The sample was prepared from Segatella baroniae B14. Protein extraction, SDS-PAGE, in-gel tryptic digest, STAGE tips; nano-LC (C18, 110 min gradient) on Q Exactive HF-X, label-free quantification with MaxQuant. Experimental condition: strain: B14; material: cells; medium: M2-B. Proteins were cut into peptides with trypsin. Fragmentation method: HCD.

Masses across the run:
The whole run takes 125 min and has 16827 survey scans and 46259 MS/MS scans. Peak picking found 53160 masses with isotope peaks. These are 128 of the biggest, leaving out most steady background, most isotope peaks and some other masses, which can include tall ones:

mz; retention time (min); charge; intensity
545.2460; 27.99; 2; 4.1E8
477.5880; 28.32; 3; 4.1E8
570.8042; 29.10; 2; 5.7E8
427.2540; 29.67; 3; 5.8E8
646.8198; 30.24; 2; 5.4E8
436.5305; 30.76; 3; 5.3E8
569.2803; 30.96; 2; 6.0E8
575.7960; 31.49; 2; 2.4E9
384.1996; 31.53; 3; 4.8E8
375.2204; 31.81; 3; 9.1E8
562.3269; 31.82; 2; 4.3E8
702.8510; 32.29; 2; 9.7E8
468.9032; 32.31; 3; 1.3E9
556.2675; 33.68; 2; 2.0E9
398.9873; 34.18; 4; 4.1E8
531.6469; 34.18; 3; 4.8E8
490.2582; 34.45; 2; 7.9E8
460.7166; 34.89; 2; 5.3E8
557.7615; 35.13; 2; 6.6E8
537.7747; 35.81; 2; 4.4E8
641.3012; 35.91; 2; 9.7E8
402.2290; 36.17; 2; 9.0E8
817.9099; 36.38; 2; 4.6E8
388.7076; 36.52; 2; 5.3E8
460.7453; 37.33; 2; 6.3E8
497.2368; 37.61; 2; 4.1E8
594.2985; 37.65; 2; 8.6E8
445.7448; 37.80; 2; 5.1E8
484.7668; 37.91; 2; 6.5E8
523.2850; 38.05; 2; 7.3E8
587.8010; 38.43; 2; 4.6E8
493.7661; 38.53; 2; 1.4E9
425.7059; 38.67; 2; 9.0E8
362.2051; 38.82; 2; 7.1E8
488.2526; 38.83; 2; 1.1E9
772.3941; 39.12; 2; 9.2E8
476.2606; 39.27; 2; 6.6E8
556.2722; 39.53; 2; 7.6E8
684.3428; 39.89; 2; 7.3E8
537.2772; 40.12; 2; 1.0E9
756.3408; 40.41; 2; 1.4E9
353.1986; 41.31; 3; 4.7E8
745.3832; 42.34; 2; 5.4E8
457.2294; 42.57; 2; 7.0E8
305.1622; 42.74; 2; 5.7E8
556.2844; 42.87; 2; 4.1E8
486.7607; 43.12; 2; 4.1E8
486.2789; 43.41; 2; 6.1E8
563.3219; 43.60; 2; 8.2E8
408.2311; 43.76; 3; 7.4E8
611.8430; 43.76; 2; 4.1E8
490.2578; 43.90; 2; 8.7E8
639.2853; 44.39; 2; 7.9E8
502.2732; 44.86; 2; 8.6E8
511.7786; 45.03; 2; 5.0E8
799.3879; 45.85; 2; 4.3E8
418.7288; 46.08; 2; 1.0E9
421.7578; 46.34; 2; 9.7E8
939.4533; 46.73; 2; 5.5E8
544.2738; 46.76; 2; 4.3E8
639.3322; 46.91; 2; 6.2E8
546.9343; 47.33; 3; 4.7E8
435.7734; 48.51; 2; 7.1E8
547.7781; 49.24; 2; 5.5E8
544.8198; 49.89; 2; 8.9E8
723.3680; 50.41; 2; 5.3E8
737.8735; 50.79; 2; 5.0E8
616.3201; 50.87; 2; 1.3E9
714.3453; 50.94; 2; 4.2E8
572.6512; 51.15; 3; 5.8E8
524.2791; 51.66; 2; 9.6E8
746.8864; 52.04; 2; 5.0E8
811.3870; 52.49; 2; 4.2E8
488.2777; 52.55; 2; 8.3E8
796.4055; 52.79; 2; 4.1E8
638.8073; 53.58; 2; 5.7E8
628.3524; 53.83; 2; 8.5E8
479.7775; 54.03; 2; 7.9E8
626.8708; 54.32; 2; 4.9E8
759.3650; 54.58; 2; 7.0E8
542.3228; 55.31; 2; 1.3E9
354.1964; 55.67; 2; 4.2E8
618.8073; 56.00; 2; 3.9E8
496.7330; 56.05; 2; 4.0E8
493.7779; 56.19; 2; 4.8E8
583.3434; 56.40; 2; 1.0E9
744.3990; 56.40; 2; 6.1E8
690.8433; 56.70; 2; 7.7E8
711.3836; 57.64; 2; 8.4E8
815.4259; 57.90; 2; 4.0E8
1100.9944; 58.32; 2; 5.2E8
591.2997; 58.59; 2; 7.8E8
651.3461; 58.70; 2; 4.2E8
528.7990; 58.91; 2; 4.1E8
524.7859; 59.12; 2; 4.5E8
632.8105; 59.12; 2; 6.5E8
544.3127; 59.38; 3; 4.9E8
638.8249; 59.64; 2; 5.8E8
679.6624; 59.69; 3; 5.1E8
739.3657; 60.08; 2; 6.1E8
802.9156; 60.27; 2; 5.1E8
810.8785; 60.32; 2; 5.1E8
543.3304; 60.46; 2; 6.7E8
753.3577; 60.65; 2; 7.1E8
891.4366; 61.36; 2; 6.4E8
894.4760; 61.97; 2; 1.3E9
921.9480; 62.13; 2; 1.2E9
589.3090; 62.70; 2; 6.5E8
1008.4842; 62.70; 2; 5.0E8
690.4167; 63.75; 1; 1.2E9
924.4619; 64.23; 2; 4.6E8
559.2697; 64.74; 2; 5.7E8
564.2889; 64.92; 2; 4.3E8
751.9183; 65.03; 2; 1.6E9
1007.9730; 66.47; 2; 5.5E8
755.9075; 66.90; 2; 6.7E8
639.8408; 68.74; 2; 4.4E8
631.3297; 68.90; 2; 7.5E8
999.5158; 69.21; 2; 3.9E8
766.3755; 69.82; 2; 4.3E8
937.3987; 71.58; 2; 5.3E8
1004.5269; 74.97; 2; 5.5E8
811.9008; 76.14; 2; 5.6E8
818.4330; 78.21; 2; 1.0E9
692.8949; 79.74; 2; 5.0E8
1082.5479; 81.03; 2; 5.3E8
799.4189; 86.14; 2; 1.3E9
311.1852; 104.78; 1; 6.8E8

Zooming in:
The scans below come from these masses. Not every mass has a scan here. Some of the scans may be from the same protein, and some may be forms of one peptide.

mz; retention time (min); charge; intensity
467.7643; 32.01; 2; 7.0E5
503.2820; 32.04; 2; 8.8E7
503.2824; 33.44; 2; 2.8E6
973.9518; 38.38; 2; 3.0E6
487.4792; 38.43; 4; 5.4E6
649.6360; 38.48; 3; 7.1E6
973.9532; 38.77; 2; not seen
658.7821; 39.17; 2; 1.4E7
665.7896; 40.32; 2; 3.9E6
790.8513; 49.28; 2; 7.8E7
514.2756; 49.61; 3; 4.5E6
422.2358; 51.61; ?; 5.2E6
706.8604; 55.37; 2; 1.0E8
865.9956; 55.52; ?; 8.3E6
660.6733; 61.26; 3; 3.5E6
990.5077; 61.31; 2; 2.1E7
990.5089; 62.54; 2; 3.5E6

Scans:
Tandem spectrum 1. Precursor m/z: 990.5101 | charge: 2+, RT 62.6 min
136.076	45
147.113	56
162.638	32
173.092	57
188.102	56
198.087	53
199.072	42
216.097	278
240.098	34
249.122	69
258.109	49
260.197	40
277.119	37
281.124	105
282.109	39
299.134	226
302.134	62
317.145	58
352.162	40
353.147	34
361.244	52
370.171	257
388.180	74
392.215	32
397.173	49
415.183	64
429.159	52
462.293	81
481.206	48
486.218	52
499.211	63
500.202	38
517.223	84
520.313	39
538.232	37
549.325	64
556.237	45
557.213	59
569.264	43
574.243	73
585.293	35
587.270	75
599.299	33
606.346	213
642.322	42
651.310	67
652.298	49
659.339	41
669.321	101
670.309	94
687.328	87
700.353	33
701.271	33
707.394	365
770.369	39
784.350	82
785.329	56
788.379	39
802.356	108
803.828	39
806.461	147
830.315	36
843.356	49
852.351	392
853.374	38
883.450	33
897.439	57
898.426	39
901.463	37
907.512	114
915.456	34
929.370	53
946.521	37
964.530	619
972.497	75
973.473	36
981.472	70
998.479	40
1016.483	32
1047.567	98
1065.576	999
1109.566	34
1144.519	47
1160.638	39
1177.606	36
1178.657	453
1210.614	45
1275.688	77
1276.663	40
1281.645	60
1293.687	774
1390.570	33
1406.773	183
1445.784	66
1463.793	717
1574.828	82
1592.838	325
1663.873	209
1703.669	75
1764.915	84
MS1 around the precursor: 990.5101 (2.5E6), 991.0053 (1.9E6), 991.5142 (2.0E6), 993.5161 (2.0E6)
Sequence: NTTAEGLDITGTVTGSTTIK
Estimated confidence: confident
Protein: Uncharacterized protein (PBR_0730, D8DT51, Segatella baroniae)
Ions assigned: 147.11 [y1] | 260.20 [y2] | 361.24 [y3] | 462.29 [y4] | 549.33 [y5] | 606.35 [y6] | 707.39 [y7] | 806.46 [y8] | 907.51 [y9] | 964.53 [y10] | 1065.58 [y11] | 1178.66 [y12] | 1293.69 [y13] | 1406.77 [y14] | 1463.79 [y15] | 1592.84 [y16] | 1663.87 [y17] | 1764.92 [y18] | 216.10 [b2] | 317.15 [b3] | 388.18 [b4] | 517.22 [b5] | 574.24 [b6] | 687.33 [b7] | 802.36 [b8] | 1016.48 [b10] | 946.52 [y10-H2O] | 1047.57 [y11-H2O] | 1160.64 [y12-H2O] | 1275.69 [y13-H2O] | 1276.66 [y13-NH3] | 1445.78 [y15-H2O] | 1574.83 [y16-H2O] | 198.09 [b2-H2O] | 199.07 [b2-NH3] | 299.13 [b3-H2O] | 370.17 [b4-H2O] | 499.21 [b5-H2O] | 500.20 [b5-NH3] | 556.24 [b6-H2O] | 557.21 [b6-NH3] | 669.32 [b7-H2O] | 670.31 [b7-NH3] | 784.35 [b8-H2O] | 785.33 [b8-NH3] | 897.44 [b9-H2O] | 898.43 [b9-NH3] | 998.48 [b10-H2O] | 188.10 [a2] | 659.34 [a7] | 173.09 [int. TA] | 240.10 [int. AEG-H2O] | 258.11 [int. AEG] | 302.13 [int. TAE] | 415.18 [int. EGLD]

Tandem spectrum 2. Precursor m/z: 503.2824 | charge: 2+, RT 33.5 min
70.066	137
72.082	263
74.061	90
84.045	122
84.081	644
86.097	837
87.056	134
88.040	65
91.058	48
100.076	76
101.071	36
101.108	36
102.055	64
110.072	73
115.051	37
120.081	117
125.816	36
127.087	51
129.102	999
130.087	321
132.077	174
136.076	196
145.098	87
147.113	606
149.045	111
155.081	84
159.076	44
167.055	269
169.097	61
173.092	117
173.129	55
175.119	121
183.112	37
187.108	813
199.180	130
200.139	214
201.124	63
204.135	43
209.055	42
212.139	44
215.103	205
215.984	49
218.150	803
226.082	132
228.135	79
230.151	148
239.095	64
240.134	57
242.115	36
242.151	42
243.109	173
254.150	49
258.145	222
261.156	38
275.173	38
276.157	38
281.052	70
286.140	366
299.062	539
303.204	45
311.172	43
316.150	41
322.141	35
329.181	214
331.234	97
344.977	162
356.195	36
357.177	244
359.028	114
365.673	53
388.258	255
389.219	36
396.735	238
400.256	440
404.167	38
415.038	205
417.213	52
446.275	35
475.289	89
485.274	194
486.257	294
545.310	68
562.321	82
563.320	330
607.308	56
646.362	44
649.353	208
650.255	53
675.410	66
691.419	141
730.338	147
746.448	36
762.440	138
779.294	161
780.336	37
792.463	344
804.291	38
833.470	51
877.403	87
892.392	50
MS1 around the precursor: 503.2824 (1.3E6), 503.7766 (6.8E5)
Sequence: ATSASLTVQK
Estimated confidence: confident
Protein: Uncharacterized protein (PBR_0730, D8DT51, Segatella baroniae)
Ions assigned: 147.11 [y1] | 275.17 [y2] | 475.29 [y4] | 675.41 [y6] | 746.45 [y7] | 833.47 [y8] | 173.09 [b2] | 129.10 [y1-H2O] | 130.09 [y1-NH3] | 258.15 [y2-NH3] | 155.08 [b2-H2O] | 242.12 [b3-H2O] | 145.10 [a2] | 72.08 [imm. V] | 74.06 [imm. T] | 84.05 [imm. Q-NH3] | 84.08 [imm. K-NH3] | 86.10 [imm. L/I] | 101.07 [imm. Q] | 101.11 [imm. K]
Probably mixed in: DVTKYPGVK [z=2] - 215.10 [b2] | 303.20 [y3] | 316.15 [b3] | 400.26 [y4] | 563.32 [y5] | 607.31 [b5] | 691.42 [y6] | 792.46 [y7]

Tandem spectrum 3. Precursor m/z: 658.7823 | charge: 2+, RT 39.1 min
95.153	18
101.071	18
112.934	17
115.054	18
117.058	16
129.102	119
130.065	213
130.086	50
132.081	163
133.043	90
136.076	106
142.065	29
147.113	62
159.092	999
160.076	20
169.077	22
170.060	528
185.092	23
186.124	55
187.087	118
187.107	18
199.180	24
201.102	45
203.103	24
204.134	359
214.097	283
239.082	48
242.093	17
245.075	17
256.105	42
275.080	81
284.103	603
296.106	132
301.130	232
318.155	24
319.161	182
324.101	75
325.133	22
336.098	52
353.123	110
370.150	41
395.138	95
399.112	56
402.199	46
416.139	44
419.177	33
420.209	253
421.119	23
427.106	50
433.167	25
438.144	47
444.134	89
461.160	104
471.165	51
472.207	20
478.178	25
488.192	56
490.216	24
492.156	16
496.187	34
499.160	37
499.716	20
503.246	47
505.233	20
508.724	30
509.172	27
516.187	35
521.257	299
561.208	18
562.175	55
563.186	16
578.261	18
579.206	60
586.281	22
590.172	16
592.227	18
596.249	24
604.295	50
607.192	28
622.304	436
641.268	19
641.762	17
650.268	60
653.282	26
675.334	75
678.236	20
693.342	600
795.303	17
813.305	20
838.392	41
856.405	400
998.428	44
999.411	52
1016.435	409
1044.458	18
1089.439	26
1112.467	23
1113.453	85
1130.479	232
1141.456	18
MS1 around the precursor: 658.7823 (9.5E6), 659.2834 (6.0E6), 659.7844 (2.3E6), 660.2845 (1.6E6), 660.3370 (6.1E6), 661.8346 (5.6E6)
Sequence: WNC(cam)YATTTDGK
Estimated confidence: confident
Protein: Uncharacterized protein (PBR_0730, D8DT51, Segatella baroniae)
Ions assigned: 147.11 [y1] | 204.13 [y2] | 319.16 [y3] | 420.21 [y4] | 521.26 [y5] | 622.30 [y6] | 693.34 [y7] | 856.41 [y8] | 1016.44 [y9] | 508.72 [y9 2+] | 1130.48 [y10] | 301.13 [b2] | 461.16 [b3] | 129.10 [y1-H2O] | 130.09 [y1-NH3] | 186.12 [y2-H2O] | 187.11 [y2-NH3] | 402.20 [y4-H2O] | 503.25 [y5-H2O] | 604.30 [y6-H2O] | 675.33 [y7-H2O] | 838.39 [y8-H2O] | 998.43 [y9-H2O] | 999.41 [y9-NH3] | 499.72 [y9-H2O 2+] | 1112.47 [y10-H2O] | 1113.45 [y10-NH3] | 284.10 [b2-NH3] | 444.13 [b3-NH3] | 607.19 [b4-NH3] | 678.24 [b5-NH3] | 433.17 [a3] | 650.27 [parent-NH3 2+] | 185.09 [int. TT-H2O] | 203.10 [int. TT] | 275.08 [int. NC(cam)] | 296.11 [int. C(cam)Y-CO] | 324.10 [int. C(cam)Y] | 395.14 [int. C(cam)YA] | 419.18 [int. TTTD] | 438.14 [int. NC(cam)Y] | 496.19 [int. C(cam)YAT] | 133.04 [imm. C(cam)] | 136.08 [imm. Y] | 159.09 [imm. W]

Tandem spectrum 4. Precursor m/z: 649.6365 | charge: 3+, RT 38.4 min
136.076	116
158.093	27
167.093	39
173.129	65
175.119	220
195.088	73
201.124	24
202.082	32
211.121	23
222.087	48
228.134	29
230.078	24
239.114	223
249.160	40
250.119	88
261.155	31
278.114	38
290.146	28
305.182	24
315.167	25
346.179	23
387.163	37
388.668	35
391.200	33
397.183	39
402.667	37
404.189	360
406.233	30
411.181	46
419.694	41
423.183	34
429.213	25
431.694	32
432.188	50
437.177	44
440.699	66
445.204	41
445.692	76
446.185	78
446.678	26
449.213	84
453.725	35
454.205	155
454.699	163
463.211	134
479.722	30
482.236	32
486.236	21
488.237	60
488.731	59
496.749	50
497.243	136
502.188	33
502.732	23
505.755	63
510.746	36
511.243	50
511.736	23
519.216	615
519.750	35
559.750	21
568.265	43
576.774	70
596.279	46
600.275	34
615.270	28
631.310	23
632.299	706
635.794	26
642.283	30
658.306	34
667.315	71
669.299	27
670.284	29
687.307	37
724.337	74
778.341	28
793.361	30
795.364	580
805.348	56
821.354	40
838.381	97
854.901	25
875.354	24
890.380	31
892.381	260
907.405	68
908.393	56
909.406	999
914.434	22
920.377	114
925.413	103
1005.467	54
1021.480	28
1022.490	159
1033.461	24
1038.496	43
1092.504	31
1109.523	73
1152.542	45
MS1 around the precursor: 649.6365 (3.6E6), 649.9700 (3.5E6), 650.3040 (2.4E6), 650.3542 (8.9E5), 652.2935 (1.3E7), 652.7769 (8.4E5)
Sequence: THKDNAGNSLNYIDNDR
Estimated confidence: confident
Protein: Uncharacterized protein (PBR_0730, D8DT51, Segatella baroniae)
Ions assigned: 175.12 [y1] | 290.15 [y2] | 404.19 [y3] | 519.22 [y4] | 632.30 [y5] | 795.36 [y6] | 909.41 [y7] | 1022.49 [y8] | 1109.52 [y9] | 854.90 [y15 2+] | 239.11 [b2] | 482.24 [b4] | 596.28 [b5] | 667.32 [b6] | 724.34 [b7] | 838.38 [b8] | 419.69 [b8 2+] | 925.41 [b9] | 463.21 [b9 2+] | 1038.50 [b10] | 519.75 [b10 2+] | 1152.54 [b11] | 576.77 [b11 2+] | 658.31 [b12 2+] | 158.09 [y1-NH3] | 387.16 [y3-NH3] | 502.19 [y4-NH3] | 615.27 [y5-NH3] | 778.34 [y6-NH3] | 892.38 [y7-NH3] | 1005.47 [y8-NH3] | 1092.50 [y9-NH3] | 821.35 [b8-NH3] | 411.18 [b8-NH3 2+] | 907.41 [b9-H2O] | 908.39 [b9-NH3] | 454.21 [b9-H2O 2+] | 454.70 [b9-NH3 2+] | 1021.48 [b10-NH3] | 510.75 [b10-H2O 2+] | 511.24 [b10-NH3 2+] | 568.27 [b11-NH3 2+] | 211.12 [a2] | 173.13 [int. SL-CO] | 201.12 [int. SL] | 202.08 [int. NS] | 228.13 [int. LN] | 230.08 [int. DN] | 250.12 [int. NY-CO] | 278.11 [int. NY] | 315.17 [int. NSL] | 391.20 [int. LNY] | 429.21 [int. KDNA] | 136.08 [imm. Y]

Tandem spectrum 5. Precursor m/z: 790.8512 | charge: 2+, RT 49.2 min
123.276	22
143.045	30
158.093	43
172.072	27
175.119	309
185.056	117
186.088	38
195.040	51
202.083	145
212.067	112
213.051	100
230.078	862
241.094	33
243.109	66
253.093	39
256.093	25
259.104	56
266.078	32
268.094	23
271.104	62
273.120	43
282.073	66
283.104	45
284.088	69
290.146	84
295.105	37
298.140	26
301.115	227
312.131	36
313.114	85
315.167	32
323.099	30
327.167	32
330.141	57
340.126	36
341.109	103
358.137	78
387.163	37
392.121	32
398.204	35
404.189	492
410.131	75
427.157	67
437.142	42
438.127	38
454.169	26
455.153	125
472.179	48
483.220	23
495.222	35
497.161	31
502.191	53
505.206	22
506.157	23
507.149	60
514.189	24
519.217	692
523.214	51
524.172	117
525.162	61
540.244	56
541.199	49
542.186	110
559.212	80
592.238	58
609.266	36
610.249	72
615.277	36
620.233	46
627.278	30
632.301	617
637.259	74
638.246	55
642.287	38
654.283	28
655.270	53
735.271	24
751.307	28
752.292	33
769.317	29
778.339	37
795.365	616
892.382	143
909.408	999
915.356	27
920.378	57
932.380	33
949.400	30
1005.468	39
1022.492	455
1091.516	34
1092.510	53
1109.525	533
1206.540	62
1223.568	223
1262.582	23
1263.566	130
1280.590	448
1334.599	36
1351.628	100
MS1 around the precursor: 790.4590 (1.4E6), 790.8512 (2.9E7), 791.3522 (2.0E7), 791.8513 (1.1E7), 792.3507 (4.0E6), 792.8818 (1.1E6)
Against scan 4, the neutral mass is about 366.20 Da lighter. Shared peaks include scan 4's y2, y3, y4, y5, y6, y7, y8 and y9. Shifted by that mass: scan 4's b5 to 230.08 (b2 here), b6 to 301.12 (b3 here), b7 to 358.14 (b4 here), b8 to 472.18 (b5 here), b9 to 559.21 (b6 here).
Sequence: DNAGNSLNYIDNDR
Estimated confidence: confident
Protein: Uncharacterized protein (PBR_0730, D8DT51, Segatella baroniae)
Ions assigned: 175.12 [y1] | 290.15 [y2] | 404.19 [y3] | 519.22 [y4] | 632.30 [y5] | 795.37 [y6] | 909.41 [y7] | 1022.49 [y8] | 1109.53 [y9] | 1223.57 [y10] | 1280.59 [y11] | 1351.63 [y12] | 230.08 [b2] | 301.12 [b3] | 358.14 [b4] | 472.18 [b5] | 559.21 [b6] | 949.40 [b9] | 158.09 [y1-NH3] | 387.16 [y3-NH3] | 502.19 [y4-NH3] | 615.28 [y5-NH3] | 778.34 [y6-NH3] | 892.38 [y7-NH3] | 1005.47 [y8-NH3] | 1091.52 [y9-H2O] | 1206.54 [y10-NH3] | 1262.58 [y11-H2O] | 1263.57 [y11-NH3] | 1334.60 [y12-NH3] | 212.07 [b2-H2O] | 213.05 [b2-NH3] | 283.10 [b3-H2O] | 284.09 [b3-NH3] | 340.13 [b4-H2O] | 341.11 [b4-NH3] | 454.17 [b5-H2O] | 455.15 [b5-NH3] | 541.20 [b6-H2O] | 542.19 [b6-NH3] | 654.28 [b7-H2O] | 655.27 [b7-NH3] | 769.32 [b8-NH3] | 932.38 [b9-NH3] | 202.08 [a2] | 273.12 [a3] | 330.14 [a4] | 172.07 [int. GN] | 186.09 [int. NA] | 241.09 [int. GNS-H2O] | 243.11 [int. NAG] | 259.10 [int. GNS] | 315.17 [int. NSL]

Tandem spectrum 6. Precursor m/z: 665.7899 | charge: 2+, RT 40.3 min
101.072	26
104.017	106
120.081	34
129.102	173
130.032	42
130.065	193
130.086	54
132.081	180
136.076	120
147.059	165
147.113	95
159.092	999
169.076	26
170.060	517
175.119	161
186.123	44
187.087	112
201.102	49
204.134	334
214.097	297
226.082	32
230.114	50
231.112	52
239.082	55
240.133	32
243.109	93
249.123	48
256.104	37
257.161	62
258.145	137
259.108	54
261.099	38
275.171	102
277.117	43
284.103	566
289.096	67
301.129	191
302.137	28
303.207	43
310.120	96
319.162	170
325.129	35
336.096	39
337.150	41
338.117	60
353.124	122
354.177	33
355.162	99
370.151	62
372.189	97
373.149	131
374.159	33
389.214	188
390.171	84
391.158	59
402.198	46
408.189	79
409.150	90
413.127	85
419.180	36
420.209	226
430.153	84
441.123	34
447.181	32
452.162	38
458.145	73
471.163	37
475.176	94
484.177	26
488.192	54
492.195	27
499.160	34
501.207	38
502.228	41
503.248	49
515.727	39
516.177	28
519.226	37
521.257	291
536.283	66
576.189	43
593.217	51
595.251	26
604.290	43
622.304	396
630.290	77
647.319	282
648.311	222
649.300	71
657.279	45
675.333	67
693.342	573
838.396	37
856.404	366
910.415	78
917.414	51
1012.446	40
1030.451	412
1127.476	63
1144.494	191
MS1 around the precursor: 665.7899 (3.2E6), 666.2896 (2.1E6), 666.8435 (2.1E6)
Compared with scan 3, the neutral mass is about 14.02 Da heavier. The peaks in common include scan 3's y1, y2, y3, y4, y5, y6, y7 and y8. Moved by the same mass, divided by the ion's charge: that scan's b3 to 475.18, y9 to 1030.45, y9 2+ to 515.73, y10 to 1144.49.
Sequence: WNC(pam)YATTTDGK
Estimated confidence: probable
Protein: Uncharacterized protein (PBR_0730, D8DT51, Segatella baroniae)
Ions assigned: 147.11 [y1] | 204.13 [y2] | 319.16 [y3] | 420.21 [y4] | 521.26 [y5] | 622.30 [y6] | 693.34 [y7] | 856.40 [y8] | 1030.45 [y9] | 515.73 [y9 2+] | 1144.49 [y10] | 301.13 [b2] | 475.18 [b3] | 129.10 [y1-H2O] | 130.09 [y1-NH3] | 186.12 [y2-H2O] | 302.14 [y3-NH3] | 402.20 [y4-H2O] | 503.25 [y5-H2O] | 604.29 [y6-H2O] | 675.33 [y7-H2O] | 838.40 [y8-H2O] | 1012.45 [y9-H2O] | 1127.48 [y10-NH3] | 284.10 [b2-NH3] | 458.15 [b3-NH3] | 447.18 [a3] | 657.28 [parent-NH3 2+] | 261.10 [int. NC(pam)-CO] | 289.10 [int. NC(pam)] | 310.12 [int. C(pam)Y-CO] | 338.12 [int. C(pam)Y] | 419.18 [int. TTTD] | 452.16 [int. NC(pam)Y] | 136.08 [imm. Y] | 159.09 [imm. W]

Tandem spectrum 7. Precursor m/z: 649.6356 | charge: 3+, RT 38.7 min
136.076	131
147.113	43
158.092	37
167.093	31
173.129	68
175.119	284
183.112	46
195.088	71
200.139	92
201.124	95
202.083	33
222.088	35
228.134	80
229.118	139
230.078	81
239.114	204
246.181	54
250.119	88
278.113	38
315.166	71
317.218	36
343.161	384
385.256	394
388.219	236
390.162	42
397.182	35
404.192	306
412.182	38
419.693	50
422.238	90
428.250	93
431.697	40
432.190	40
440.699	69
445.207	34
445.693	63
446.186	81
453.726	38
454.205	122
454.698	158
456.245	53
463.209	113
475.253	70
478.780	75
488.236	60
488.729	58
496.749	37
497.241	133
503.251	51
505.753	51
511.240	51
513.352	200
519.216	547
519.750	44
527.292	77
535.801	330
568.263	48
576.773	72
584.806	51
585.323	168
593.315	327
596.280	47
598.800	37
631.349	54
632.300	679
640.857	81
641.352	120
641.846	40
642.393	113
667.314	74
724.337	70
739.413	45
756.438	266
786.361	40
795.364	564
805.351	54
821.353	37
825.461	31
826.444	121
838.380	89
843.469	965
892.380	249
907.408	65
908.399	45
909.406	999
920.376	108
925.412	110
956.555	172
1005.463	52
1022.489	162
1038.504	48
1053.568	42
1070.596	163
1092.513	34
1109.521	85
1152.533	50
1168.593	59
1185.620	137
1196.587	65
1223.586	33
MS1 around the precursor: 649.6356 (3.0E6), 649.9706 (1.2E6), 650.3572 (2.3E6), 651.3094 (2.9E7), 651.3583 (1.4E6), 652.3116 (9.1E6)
The same precursor as scan 4 and at about the same time. Recurring here: scan 4's y1, y3, y4, y5, y6, y7, y8 and y9.
Sequence: THKDNAGNSLNYIDNDR
Estimated confidence: confident
Protein: Uncharacterized protein (PBR_0730, D8DT51, Segatella baroniae)
Ions assigned: 175.12 [y1] | 404.19 [y3] | 519.22 [y4] | 632.30 [y5] | 795.36 [y6] | 909.41 [y7] | 1022.49 [y8] | 1109.52 [y9] | 239.11 [b2] | 596.28 [b5] | 667.31 [b6] | 724.34 [b7] | 838.38 [b8] | 419.69 [b8 2+] | 925.41 [b9] | 463.21 [b9 2+] | 1038.50 [b10] | 519.75 [b10 2+] | 1152.53 [b11] | 576.77 [b11 2+] | 158.09 [y1-NH3] | 892.38 [y7-NH3] | 1005.46 [y8-NH3] | 821.35 [b8-NH3] | 907.41 [b9-H2O] | 454.21 [b9-H2O 2+] | 454.70 [b9-NH3 2+] | 511.24 [b10-NH3 2+] | 568.26 [b11-NH3 2+] | 173.13 [int. SL-CO] | 183.11 [int. SL-H2O] | 200.14 [int. LN-CO] | 201.12 [int. SL] | 202.08 [int. NS] | 228.13 [int. LN] | 230.08 [int. DN] | 250.12 [int. NY-CO] | 278.11 [int. NY] | 315.17 [int. NSL] | 136.08 [imm. Y]
Probably mixed in: IDNLSNEKPLR [z=2] - 229.12 [b2] | 343.16 [b3] | 385.26 [y3] | 456.25 [b4] | 513.35 [y4] | 642.39 [y5] | 756.44 [y6] | 786.36 [b7] | 843.47 [y7] | 956.56 [y8] | 1070.60 [y9] | 1185.62 [y10]

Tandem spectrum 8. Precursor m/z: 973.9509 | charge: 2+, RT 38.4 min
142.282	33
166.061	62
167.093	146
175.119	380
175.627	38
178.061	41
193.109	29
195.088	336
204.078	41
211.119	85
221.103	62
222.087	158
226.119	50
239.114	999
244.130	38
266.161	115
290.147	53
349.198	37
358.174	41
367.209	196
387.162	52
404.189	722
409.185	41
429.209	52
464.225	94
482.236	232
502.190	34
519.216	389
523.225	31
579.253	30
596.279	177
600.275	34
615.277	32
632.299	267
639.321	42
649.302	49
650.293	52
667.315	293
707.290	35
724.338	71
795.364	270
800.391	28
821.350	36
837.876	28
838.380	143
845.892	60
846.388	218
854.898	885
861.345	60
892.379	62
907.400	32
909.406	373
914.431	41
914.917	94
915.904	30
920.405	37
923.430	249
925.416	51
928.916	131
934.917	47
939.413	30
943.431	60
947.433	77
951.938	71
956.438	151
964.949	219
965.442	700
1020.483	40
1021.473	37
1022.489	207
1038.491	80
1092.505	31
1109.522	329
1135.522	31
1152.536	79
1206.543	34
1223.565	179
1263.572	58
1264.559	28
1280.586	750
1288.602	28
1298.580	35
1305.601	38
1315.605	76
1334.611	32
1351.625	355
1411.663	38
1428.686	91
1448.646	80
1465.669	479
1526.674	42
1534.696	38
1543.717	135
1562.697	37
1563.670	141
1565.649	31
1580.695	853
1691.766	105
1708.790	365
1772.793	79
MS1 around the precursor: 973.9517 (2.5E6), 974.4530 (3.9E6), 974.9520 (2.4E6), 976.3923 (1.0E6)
The same neutral mass as scan 4, at another charge and at about the same time. Recurring here: that scan's y3, y4, y5, y6, y7, y8, y9 and y15 2+.
Sequence: THKDNAGNSLNYIDNDR
Estimated confidence: confident
Protein: Uncharacterized protein (PBR_0730, D8DT51, Segatella baroniae)
Ions assigned: 175.12 [y1] | 290.15 [y2] | 404.19 [y3] | 519.22 [y4] | 632.30 [y5] | 795.36 [y6] | 909.41 [y7] | 1022.49 [y8] | 1109.52 [y9] | 1223.57 [y10] | 1280.59 [y11] | 1351.63 [y12] | 1465.67 [y13] | 1580.70 [y14] | 1708.79 [y15] | 854.90 [y15 2+] | 923.43 [y16 2+] | 239.11 [b2] | 367.21 [b3] | 482.24 [b4] | 596.28 [b5] | 667.32 [b6] | 724.34 [b7] | 838.38 [b8] | 925.42 [b9] | 1038.49 [b10] | 1152.54 [b11] | 1315.61 [b12] | 1428.69 [b13] | 1543.72 [b14] | 1772.79 [b16] | 387.16 [y3-NH3] | 502.19 [y4-NH3] | 615.28 [y5-NH3] | 892.38 [y7-NH3] | 1092.51 [y9-NH3] | 1206.54 [y10-NH3] | 1448.65 [y13-NH3] | 1562.70 [y14-H2O] | 1563.67 [y14-NH3] | 1691.77 [y15-NH3] | 845.89 [y15-H2O 2+] | 846.39 [y15-NH3 2+] | 914.43 [y16-H2O 2+] | 914.92 [y16-NH3 2+] | 221.10 [b2-H2O] | 349.20 [b3-H2O] | 464.23 [b4-H2O] | 579.25 [b5-NH3] | 649.30 [b6-H2O] | 650.29 [b6-NH3] | 821.35 [b8-NH3] | 907.40 [b9-H2O] | 1020.48 [b10-H2O] | 1021.47 [b10-NH3] | 1135.52 [b11-NH3] | 1298.58 [b12-NH3] | 1411.66 [b13-NH3] | 211.12 [a2] | 639.32 [a6] | 964.95 [parent-H2O 2+] | 965.44 [parent-NH3 2+] | 244.13 [int. KD] | 266.16 [int. HK] | 358.17 [int. KDN] | 429.21 [int. KDNA]

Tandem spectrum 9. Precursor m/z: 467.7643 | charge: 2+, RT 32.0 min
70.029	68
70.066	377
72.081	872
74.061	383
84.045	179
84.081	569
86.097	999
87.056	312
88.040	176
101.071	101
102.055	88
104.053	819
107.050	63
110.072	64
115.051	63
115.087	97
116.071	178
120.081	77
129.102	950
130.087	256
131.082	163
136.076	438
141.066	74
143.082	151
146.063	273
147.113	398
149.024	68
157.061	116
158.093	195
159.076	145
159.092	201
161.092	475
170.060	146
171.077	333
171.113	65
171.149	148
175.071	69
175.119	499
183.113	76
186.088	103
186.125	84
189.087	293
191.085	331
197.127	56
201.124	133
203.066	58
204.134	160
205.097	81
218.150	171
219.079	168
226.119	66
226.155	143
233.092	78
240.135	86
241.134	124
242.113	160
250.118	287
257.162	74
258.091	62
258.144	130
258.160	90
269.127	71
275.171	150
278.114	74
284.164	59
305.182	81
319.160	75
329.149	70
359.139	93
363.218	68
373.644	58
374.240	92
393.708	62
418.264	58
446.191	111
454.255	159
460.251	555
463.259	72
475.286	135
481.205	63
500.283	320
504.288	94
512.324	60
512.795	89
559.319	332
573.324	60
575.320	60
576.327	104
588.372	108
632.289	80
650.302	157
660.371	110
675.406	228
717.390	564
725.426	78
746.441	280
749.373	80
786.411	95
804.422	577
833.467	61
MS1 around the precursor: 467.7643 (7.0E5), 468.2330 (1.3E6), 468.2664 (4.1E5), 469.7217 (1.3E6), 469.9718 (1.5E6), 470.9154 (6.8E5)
Compared with scan 2, this peptide measures about 71.04 Da lighter. Shared peaks include scan 2's y1, y2, y4, y6, y7 and y8.
Sequence: TSASLTVQK
Estimated confidence: confident
Protein: Uncharacterized protein (PBR_0730, D8DT51, Segatella baroniae)
Ions assigned: 147.11 [y1] | 275.17 [y2] | 374.24 [y3] | 475.29 [y4] | 588.37 [y5] | 675.41 [y6] | 746.44 [y7] | 833.47 [y8] | 189.09 [b2] | 129.10 [y1-H2O] | 130.09 [y1-NH3] | 257.16 [y2-H2O] | 258.14 [y2-NH3] | 171.08 [b2-H2O] | 242.11 [b3-H2O] | 329.15 [b4-H2O] | 74.06 [a1] | 161.09 [a2] | 72.08 [imm. V] | 84.05 [imm. Q-NH3] | 84.08 [imm. K-NH3] | 86.10 [imm. L/I] | 101.07 [imm. Q]

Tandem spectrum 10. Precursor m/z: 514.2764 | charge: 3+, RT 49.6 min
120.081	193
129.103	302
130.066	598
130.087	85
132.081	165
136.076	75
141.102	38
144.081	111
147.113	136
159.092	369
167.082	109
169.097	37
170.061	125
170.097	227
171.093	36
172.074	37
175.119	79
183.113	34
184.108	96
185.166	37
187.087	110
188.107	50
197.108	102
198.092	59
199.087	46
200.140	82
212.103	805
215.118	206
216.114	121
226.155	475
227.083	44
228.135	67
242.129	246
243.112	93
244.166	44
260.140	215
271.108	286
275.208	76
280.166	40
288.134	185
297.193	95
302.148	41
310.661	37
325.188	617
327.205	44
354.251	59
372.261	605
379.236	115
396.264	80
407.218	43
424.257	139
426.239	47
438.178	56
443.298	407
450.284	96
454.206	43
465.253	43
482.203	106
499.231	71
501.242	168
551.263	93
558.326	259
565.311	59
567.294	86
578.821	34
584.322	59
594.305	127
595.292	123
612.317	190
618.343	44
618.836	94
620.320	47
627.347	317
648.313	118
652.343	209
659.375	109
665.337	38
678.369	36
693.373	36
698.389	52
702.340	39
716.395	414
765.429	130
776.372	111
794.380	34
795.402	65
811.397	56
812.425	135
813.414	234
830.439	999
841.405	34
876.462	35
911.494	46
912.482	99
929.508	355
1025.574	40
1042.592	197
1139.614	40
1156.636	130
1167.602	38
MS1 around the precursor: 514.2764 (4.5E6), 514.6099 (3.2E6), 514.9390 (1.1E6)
Sequence: WTPNLVNGTDAPKK
Estimated confidence: confident
Protein: Uncharacterized protein (PBR_0730, D8DT51, Segatella baroniae)
Ions assigned: 147.11 [y1] | 275.21 [y2] | 372.26 [y3] | 443.30 [y4] | 558.33 [y5] | 659.38 [y6] | 716.40 [y7] | 830.44 [y8] | 929.51 [y9] | 465.25 [y9 2+] | 1042.59 [y10] | 1156.64 [y11] | 578.82 [y11 2+] | 627.35 [y12 2+] | 288.13 [b2] | 499.23 [b4] | 612.32 [b5] | 129.10 [y1-H2O] | 130.09 [y1-NH3] | 354.25 [y3-H2O] | 698.39 [y7-H2O] | 812.43 [y8-H2O] | 813.41 [y8-NH3] | 911.49 [y9-H2O] | 912.48 [y9-NH3] | 1025.57 [y10-NH3] | 1139.61 [y11-NH3] | 618.34 [y12-H2O 2+] | 618.84 [y12-NH3 2+] | 482.20 [b4-NH3] | 594.31 [b5-H2O] | 595.29 [b5-NH3] | 693.37 [b6-H2O] | 260.14 [a2] | 584.32 [a5] | 141.10 [int. AP-CO] | 169.10 [int. AP] | 184.11 [int. PN-CO] | 200.14 [int. NL-CO] | 212.10 [int. PN] | 226.16 [int. PK] | 228.14 [int. NL] | 297.19 [int. APK] | 325.19 [int. PNL] | 327.21 [int. NLV] | 424.26 [int. PNLV] | 426.24 [int. TPNL] | 159.09 [imm. W]

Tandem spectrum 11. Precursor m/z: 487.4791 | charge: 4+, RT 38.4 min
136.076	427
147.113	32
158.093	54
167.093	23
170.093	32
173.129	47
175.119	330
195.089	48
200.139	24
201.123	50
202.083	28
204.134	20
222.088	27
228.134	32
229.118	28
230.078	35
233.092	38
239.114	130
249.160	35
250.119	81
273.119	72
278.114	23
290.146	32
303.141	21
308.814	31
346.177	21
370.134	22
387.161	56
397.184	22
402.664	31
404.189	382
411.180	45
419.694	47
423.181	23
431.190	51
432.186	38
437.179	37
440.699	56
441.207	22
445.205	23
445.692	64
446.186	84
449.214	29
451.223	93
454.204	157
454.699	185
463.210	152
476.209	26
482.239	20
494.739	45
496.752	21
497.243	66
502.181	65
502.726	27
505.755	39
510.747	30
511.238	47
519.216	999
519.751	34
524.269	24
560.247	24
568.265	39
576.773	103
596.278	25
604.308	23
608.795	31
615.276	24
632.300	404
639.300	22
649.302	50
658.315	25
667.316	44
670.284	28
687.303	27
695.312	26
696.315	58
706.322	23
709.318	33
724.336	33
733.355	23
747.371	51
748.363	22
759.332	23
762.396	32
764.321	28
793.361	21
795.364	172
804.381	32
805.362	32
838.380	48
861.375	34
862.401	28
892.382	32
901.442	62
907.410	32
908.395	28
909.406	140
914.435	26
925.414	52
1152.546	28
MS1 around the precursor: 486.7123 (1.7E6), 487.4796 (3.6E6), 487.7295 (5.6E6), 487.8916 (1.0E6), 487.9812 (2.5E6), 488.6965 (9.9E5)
The same neutral mass as scan 8, in a different charge state and at about the same time. The peaks in common include scan 8's b11, y1, y2, y3, y4, y5, y6 and y7.
Sequence: THKDNAGNSLNYIDNDR
Estimated confidence: confident
Protein: Uncharacterized protein (PBR_0730, D8DT51, Segatella baroniae)
Ions assigned: 175.12 [y1] | 290.15 [y2] | 404.19 [y3] | 519.22 [y4] | 632.30 [y5] | 795.36 [y6] | 909.41 [y7] | 239.11 [b2] | 482.24 [b4] | 596.28 [b5] | 667.32 [b6] | 724.34 [b7] | 838.38 [b8] | 419.69 [b8 2+] | 925.41 [b9] | 463.21 [b9 2+] | 519.75 [b10 2+] | 1152.55 [b11] | 576.77 [b11 2+] | 158.09 [y1-NH3] | 273.12 [y2-NH3] | 387.16 [y3-NH3] | 615.28 [y5-NH3] | 892.38 [y7-NH3] | 649.30 [b6-H2O] | 706.32 [b7-H2O] | 411.18 [b8-NH3 2+] | 907.41 [b9-H2O] | 454.20 [b9-H2O 2+] | 454.70 [b9-NH3 2+] | 510.75 [b10-H2O 2+] | 511.24 [b10-NH3 2+] | 568.27 [b11-NH3 2+] | 173.13 [int. SL-CO] | 200.14 [int. LN-CO] | 201.12 [int. SL] | 202.08 [int. NS] | 228.13 [int. LN] | 229.12 [int. ID] | 230.08 [int. DN] | 250.12 [int. NY-CO] | 278.11 [int. NY] | 136.08 [imm. Y]

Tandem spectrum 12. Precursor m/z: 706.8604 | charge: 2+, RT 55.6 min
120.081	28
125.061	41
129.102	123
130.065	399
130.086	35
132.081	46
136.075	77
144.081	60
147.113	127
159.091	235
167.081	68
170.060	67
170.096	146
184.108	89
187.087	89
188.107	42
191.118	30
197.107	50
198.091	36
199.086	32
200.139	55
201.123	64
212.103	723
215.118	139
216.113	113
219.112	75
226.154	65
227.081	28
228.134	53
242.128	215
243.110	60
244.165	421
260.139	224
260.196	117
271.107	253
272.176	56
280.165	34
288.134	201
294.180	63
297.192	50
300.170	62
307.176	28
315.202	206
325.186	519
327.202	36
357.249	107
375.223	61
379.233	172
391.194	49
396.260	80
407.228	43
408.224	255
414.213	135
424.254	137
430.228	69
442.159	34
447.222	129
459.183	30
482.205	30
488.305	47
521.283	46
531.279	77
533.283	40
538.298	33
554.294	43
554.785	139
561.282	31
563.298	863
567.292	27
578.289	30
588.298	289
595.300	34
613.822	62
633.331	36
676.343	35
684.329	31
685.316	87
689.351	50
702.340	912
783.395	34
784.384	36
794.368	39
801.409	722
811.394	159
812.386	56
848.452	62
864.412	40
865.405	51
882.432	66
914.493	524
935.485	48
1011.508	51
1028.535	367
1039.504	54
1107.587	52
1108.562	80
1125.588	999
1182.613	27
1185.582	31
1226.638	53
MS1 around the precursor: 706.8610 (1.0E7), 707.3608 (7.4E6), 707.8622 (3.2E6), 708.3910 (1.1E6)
Compared with scan 10, the neutral mass is about 128.10 Da lighter. Recurring here: scan 10's b2 and y1. Moved by the same mass: that scan's y3 to 244.17 (y2 here), y4 to 315.20 (y3 here), y5 to 430.23 (y4 here), y6 to 531.28 (y5 here), y7 to 588.30 (y6 here).
Sequence: WTPNLVNGTDAPK
Estimated confidence: confident
Protein: Uncharacterized protein (PBR_0730, D8DT51, Segatella baroniae)
Ions assigned: 147.11 [y1] | 244.17 [y2] | 315.20 [y3] | 430.23 [y4] | 531.28 [y5] | 588.30 [y6] | 702.34 [y7] | 801.41 [y8] | 914.49 [y9] | 1028.54 [y10] | 1125.59 [y11] | 563.30 [y11 2+] | 1226.64 [y12] | 613.82 [y12 2+] | 288.13 [b2] | 129.10 [y1-H2O] | 130.09 [y1-NH3] | 226.15 [y2-H2O] | 297.19 [y3-H2O] | 684.33 [y7-H2O] | 685.32 [y7-NH3] | 783.40 [y8-H2O] | 784.38 [y8-NH3] | 1011.51 [y10-NH3] | 1107.59 [y11-H2O] | 1108.56 [y11-NH3] | 554.29 [y11-H2O 2+] | 554.79 [y11-NH3 2+] | 482.21 [b4-NH3] | 260.14 [a2] | 184.11 [int. PN-CO] | 200.14 [int. NL-CO] | 212.10 [int. PN] | 228.13 [int. NL] | 325.19 [int. PNL] | 327.20 [int. NLV] | 424.25 [int. PNLV] | 538.30 [int. PNLVN] | 159.09 [imm. W]

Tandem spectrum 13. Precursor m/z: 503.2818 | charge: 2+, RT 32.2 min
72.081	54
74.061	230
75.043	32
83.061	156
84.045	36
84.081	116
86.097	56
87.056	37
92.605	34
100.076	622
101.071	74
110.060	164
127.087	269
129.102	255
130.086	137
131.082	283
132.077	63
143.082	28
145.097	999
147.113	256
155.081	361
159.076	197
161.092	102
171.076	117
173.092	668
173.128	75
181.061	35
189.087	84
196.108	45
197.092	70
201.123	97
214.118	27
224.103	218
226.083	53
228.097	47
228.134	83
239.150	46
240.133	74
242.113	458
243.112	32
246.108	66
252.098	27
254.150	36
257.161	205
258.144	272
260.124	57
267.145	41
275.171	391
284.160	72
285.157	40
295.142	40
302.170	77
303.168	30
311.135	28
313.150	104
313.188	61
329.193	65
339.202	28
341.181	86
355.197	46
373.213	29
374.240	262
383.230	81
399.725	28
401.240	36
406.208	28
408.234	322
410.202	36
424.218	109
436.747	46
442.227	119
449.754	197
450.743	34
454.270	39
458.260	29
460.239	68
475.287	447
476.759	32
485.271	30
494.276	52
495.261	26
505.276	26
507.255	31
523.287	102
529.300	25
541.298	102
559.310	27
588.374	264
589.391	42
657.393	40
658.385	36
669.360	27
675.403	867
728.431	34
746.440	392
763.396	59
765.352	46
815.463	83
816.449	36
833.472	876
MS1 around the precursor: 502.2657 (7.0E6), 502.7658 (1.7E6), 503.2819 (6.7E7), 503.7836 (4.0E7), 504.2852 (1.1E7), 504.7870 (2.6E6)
The same precursor as scan 2. Shared peaks include scan 2's b2, y1, y2, y4, y6, y7 and y8.
Sequence: ATSASLTVQK
Estimated confidence: confident
Protein: Uncharacterized protein (PBR_0730, D8DT51, Segatella baroniae)
Ions assigned: 147.11 [y1] | 275.17 [y2] | 374.24 [y3] | 475.29 [y4] | 588.37 [y5] | 675.40 [y6] | 746.44 [y7] | 833.47 [y8] | 173.09 [b2] | 260.12 [b3] | 129.10 [y1-H2O] | 130.09 [y1-NH3] | 257.16 [y2-H2O] | 258.14 [y2-NH3] | 458.26 [y4-NH3] | 657.39 [y6-H2O] | 728.43 [y7-H2O] | 815.46 [y8-H2O] | 816.45 [y8-NH3] | 408.23 [y8-H2O 2+] | 155.08 [b2-H2O] | 242.11 [b3-H2O] | 313.15 [b4-H2O] | 145.10 [a2] | 494.28 [parent-H2O 2+] | 131.08 [int. SA-CO] | 159.08 [int. SA] | 161.09 [int. TS-CO] | 171.08 [int. TS-H2O] | 173.13 [int. SL-CO] | 189.09 [int. TS] | 201.12 [int. SL] | 228.10 [int. SAS-H2O] | 228.13 [int. VQ] | 246.11 [int. SAS] | 284.16 [int. SLT-H2O] | 302.17 [int. SLT] | 401.24 [int. SLTV] | 72.08 [imm. V] | 74.06 [imm. T] | 84.05 [imm. Q-NH3] | 84.08 [imm. K-NH3] | 86.10 [imm. L/I] | 101.07 [imm. Q]

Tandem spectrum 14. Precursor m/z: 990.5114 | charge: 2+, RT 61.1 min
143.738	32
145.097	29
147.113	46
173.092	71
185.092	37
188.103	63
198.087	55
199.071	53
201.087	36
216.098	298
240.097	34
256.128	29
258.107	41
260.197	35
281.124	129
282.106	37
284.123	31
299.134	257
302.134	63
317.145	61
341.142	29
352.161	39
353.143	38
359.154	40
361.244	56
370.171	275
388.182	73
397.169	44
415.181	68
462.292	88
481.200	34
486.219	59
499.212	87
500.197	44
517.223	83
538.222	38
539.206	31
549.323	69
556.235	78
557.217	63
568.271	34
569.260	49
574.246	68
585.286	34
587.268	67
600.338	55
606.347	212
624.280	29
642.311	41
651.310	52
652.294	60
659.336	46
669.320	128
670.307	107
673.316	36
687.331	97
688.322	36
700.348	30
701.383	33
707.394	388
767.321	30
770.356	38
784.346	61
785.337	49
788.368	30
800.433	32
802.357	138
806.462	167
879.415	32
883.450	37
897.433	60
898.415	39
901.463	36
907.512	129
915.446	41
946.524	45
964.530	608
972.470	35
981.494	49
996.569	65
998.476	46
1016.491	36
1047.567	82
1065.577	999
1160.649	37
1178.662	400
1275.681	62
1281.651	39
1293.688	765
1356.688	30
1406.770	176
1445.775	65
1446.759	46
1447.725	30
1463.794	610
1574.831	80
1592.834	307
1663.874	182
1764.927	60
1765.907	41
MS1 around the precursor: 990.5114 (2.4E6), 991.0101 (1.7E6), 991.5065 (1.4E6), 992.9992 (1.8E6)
The same precursor as scan 1. Shared peaks include that scan's y11, y12, y13, y14, y15, y16, y17 and y18.
Sequence: NTTAEGLDITGTVTGSTTIK
Estimated confidence: confident
Protein: Uncharacterized protein (PBR_0730, D8DT51, Segatella baroniae)
Ions assigned: 147.11 [y1] | 260.20 [y2] | 361.24 [y3] | 462.29 [y4] | 549.32 [y5] | 606.35 [y6] | 707.39 [y7] | 806.46 [y8] | 907.51 [y9] | 964.53 [y10] | 1065.58 [y11] | 1178.66 [y12] | 1293.69 [y13] | 1406.77 [y14] | 1463.79 [y15] | 1592.83 [y16] | 1663.87 [y17] | 1764.93 [y18] | 216.10 [b2] | 317.15 [b3] | 388.18 [b4] | 517.22 [b5] | 574.25 [b6] | 687.33 [b7] | 802.36 [b8] | 915.45 [b9] | 1016.49 [b10] | 946.52 [y10-H2O] | 1047.57 [y11-H2O] | 1160.65 [y12-H2O] | 1275.68 [y13-H2O] | 1445.78 [y15-H2O] | 1446.76 [y15-NH3] | 1574.83 [y16-H2O] | 198.09 [b2-H2O] | 199.07 [b2-NH3] | 299.13 [b3-H2O] | 370.17 [b4-H2O] | 499.21 [b5-H2O] | 500.20 [b5-NH3] | 556.24 [b6-H2O] | 557.22 [b6-NH3] | 669.32 [b7-H2O] | 670.31 [b7-NH3] | 784.35 [b8-H2O] | 785.34 [b8-NH3] | 897.43 [b9-H2O] | 898.42 [b9-NH3] | 998.48 [b10-H2O] | 188.10 [a2] | 659.34 [a7] | 145.10 [int. TA-CO] | 173.09 [int. TA] | 201.09 [int. AE] | 240.10 [int. AEG-H2O] | 258.11 [int. AEG] | 284.12 [int. TAE-H2O] | 302.13 [int. TAE] | 359.15 [int. TAEG] | 415.18 [int. EGLD]

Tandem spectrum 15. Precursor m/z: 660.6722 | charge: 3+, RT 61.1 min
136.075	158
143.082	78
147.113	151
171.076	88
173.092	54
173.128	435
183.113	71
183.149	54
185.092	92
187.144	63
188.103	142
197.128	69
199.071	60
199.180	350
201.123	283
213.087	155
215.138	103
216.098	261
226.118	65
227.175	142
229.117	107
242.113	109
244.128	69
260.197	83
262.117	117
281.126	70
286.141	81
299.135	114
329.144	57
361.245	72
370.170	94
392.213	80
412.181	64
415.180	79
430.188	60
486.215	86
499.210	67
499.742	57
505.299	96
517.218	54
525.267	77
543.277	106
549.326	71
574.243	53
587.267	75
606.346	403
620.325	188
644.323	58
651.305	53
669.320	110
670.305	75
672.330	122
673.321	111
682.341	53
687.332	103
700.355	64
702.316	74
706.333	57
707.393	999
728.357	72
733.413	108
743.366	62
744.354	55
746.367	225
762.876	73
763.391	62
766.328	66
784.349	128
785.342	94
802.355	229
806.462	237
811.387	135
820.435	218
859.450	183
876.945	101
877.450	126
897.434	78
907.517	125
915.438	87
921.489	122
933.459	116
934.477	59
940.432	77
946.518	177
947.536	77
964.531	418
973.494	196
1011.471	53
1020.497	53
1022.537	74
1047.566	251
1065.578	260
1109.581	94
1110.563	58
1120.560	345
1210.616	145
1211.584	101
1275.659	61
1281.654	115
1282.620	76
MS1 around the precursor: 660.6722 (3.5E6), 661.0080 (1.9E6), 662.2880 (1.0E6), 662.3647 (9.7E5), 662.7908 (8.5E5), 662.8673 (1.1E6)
The same neutral mass as scan 1, in a different charge state. Recurring here: scan 1's y3, y5, y6, y7, y8, y9, y10 and y11.
Sequence: NTTAEGLDITGTVTGSTTIK
Estimated confidence: confident
Protein: Uncharacterized protein (PBR_0730, D8DT51, Segatella baroniae)
Ions assigned: 147.11 [y1] | 260.20 [y2] | 361.25 [y3] | 549.33 [y5] | 606.35 [y6] | 707.39 [y7] | 806.46 [y8] | 907.52 [y9] | 964.53 [y10] | 1065.58 [y11] | 216.10 [b2] | 517.22 [b5] | 574.24 [b6] | 687.33 [b7] | 802.36 [b8] | 915.44 [b9] | 946.52 [y10-H2O] | 1047.57 [y11-H2O] | 199.07 [b2-NH3] | 299.14 [b3-H2O] | 370.17 [b4-H2O] | 499.21 [b5-H2O] | 669.32 [b7-H2O] | 670.31 [b7-NH3] | 784.35 [b8-H2O] | 897.43 [b9-H2O] | 188.10 [a2] | 286.14 [int. GLD] | 415.18 [int. EGLD]

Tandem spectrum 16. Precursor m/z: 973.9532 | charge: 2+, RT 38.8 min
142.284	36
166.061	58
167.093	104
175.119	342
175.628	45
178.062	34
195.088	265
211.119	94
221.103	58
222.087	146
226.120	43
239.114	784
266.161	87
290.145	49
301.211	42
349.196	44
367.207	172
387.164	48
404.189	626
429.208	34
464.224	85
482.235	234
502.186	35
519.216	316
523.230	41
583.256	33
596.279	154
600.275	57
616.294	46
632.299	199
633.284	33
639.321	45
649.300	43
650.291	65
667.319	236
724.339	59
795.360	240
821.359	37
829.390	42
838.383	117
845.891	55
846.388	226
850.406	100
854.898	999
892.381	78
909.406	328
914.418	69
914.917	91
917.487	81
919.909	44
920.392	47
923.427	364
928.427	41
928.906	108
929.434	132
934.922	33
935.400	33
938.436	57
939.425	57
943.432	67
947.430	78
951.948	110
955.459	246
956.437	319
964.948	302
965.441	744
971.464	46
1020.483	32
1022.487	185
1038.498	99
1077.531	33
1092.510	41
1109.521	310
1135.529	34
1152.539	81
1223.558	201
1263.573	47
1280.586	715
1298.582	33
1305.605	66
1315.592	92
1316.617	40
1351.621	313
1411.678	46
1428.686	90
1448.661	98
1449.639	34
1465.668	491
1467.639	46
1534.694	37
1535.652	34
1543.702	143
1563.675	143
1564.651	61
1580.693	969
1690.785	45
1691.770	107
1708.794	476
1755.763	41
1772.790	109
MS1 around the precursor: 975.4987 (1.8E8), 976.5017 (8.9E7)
Same neutral mass as scan 4, in a different charge state and at about the same time. Shared peaks include scan 4's y3, y4, y5, y6, y7, y8, y9 and y15 2+.
Sequence: THKDNAGNSLNYIDNDR
Estimated confidence: confident
Protein: Uncharacterized protein (PBR_0730, D8DT51, Segatella baroniae)
Ions assigned: 175.12 [y1] | 290.15 [y2] | 404.19 [y3] | 519.22 [y4] | 632.30 [y5] | 795.36 [y6] | 909.41 [y7] | 1022.49 [y8] | 1109.52 [y9] | 1223.56 [y10] | 1280.59 [y11] | 1351.62 [y12] | 1465.67 [y13] | 1580.69 [y14] | 1708.79 [y15] | 854.90 [y15 2+] | 923.43 [y16 2+] | 239.11 [b2] | 367.21 [b3] | 482.24 [b4] | 596.28 [b5] | 667.32 [b6] | 724.34 [b7] | 838.38 [b8] | 1038.50 [b10] | 1152.54 [b11] | 1315.59 [b12] | 1428.69 [b13] | 1543.70 [b14] | 829.39 [b15 2+] | 1772.79 [b16] | 387.16 [y3-NH3] | 502.19 [y4-NH3] | 892.38 [y7-NH3] | 1263.57 [y11-NH3] | 1563.68 [y14-NH3] | 1690.79 [y15-H2O] | 1691.77 [y15-NH3] | 845.89 [y15-H2O 2+] | 846.39 [y15-NH3 2+] | 914.42 [y16-H2O 2+] | 914.92 [y16-NH3 2+] | 221.10 [b2-H2O] | 349.20 [b3-H2O] | 464.22 [b4-H2O] | 649.30 [b6-H2O] | 650.29 [b6-NH3] | 821.36 [b8-NH3] | 1020.48 [b10-H2O] | 1298.58 [b12-NH3] | 1755.76 [b16-NH3] | 211.12 [a2] | 639.32 [a6] | 964.95 [parent-H2O 2+] | 965.44 [parent-NH3 2+] | 266.16 [int. HK] | 429.21 [int. KDNA]

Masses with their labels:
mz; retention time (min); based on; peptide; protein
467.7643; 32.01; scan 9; TSASLTVQK; Uncharacterized protein (D8DT51)
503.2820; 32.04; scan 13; ATSASLTVQK; Uncharacterized protein (D8DT51)
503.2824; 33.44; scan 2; ATSASLTVQK; Uncharacterized protein (D8DT51)
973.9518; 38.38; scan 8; THKDNAGNSLNYIDNDR; Uncharacterized protein (D8DT51)
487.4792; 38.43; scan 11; THKDNAGNSLNYIDNDR; Uncharacterized protein (D8DT51)
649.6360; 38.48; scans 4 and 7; THKDNAGNSLNYIDNDR; Uncharacterized protein (D8DT51)
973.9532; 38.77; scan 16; THKDNAGNSLNYIDNDR; Uncharacterized protein (D8DT51)
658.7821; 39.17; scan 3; WNC(cam)YATTTDGK; Uncharacterized protein (D8DT51)
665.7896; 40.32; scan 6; WNC(pam)YATTTDGK; Uncharacterized protein (D8DT51)
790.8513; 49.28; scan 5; DNAGNSLNYIDNDR; Uncharacterized protein (D8DT51)
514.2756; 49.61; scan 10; WTPNLVNGTDAPKK; Uncharacterized protein (D8DT51)
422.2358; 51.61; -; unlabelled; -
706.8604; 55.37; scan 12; WTPNLVNGTDAPK; Uncharacterized protein (D8DT51)
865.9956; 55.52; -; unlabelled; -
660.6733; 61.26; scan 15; NTTAEGLDITGTVTGSTTIK; Uncharacterized protein (D8DT51)
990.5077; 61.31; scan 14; NTTAEGLDITGTVTGSTTIK; Uncharacterized protein (D8DT51)
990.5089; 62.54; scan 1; NTTAEGLDITGTVTGSTTIK; Uncharacterized protein (D8DT51)

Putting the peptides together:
- Scans 1, 2, 3, 4, 5, 6, 7, 8, 9, 10, 11, 12, 13, 14, 15 and 16: 8 peptides of Uncharacterized protein (PBR_0730, D8DT51, Segatella baroniae). These scans cover residues 24-54, 66-92 and 97-110 of its 306 residues.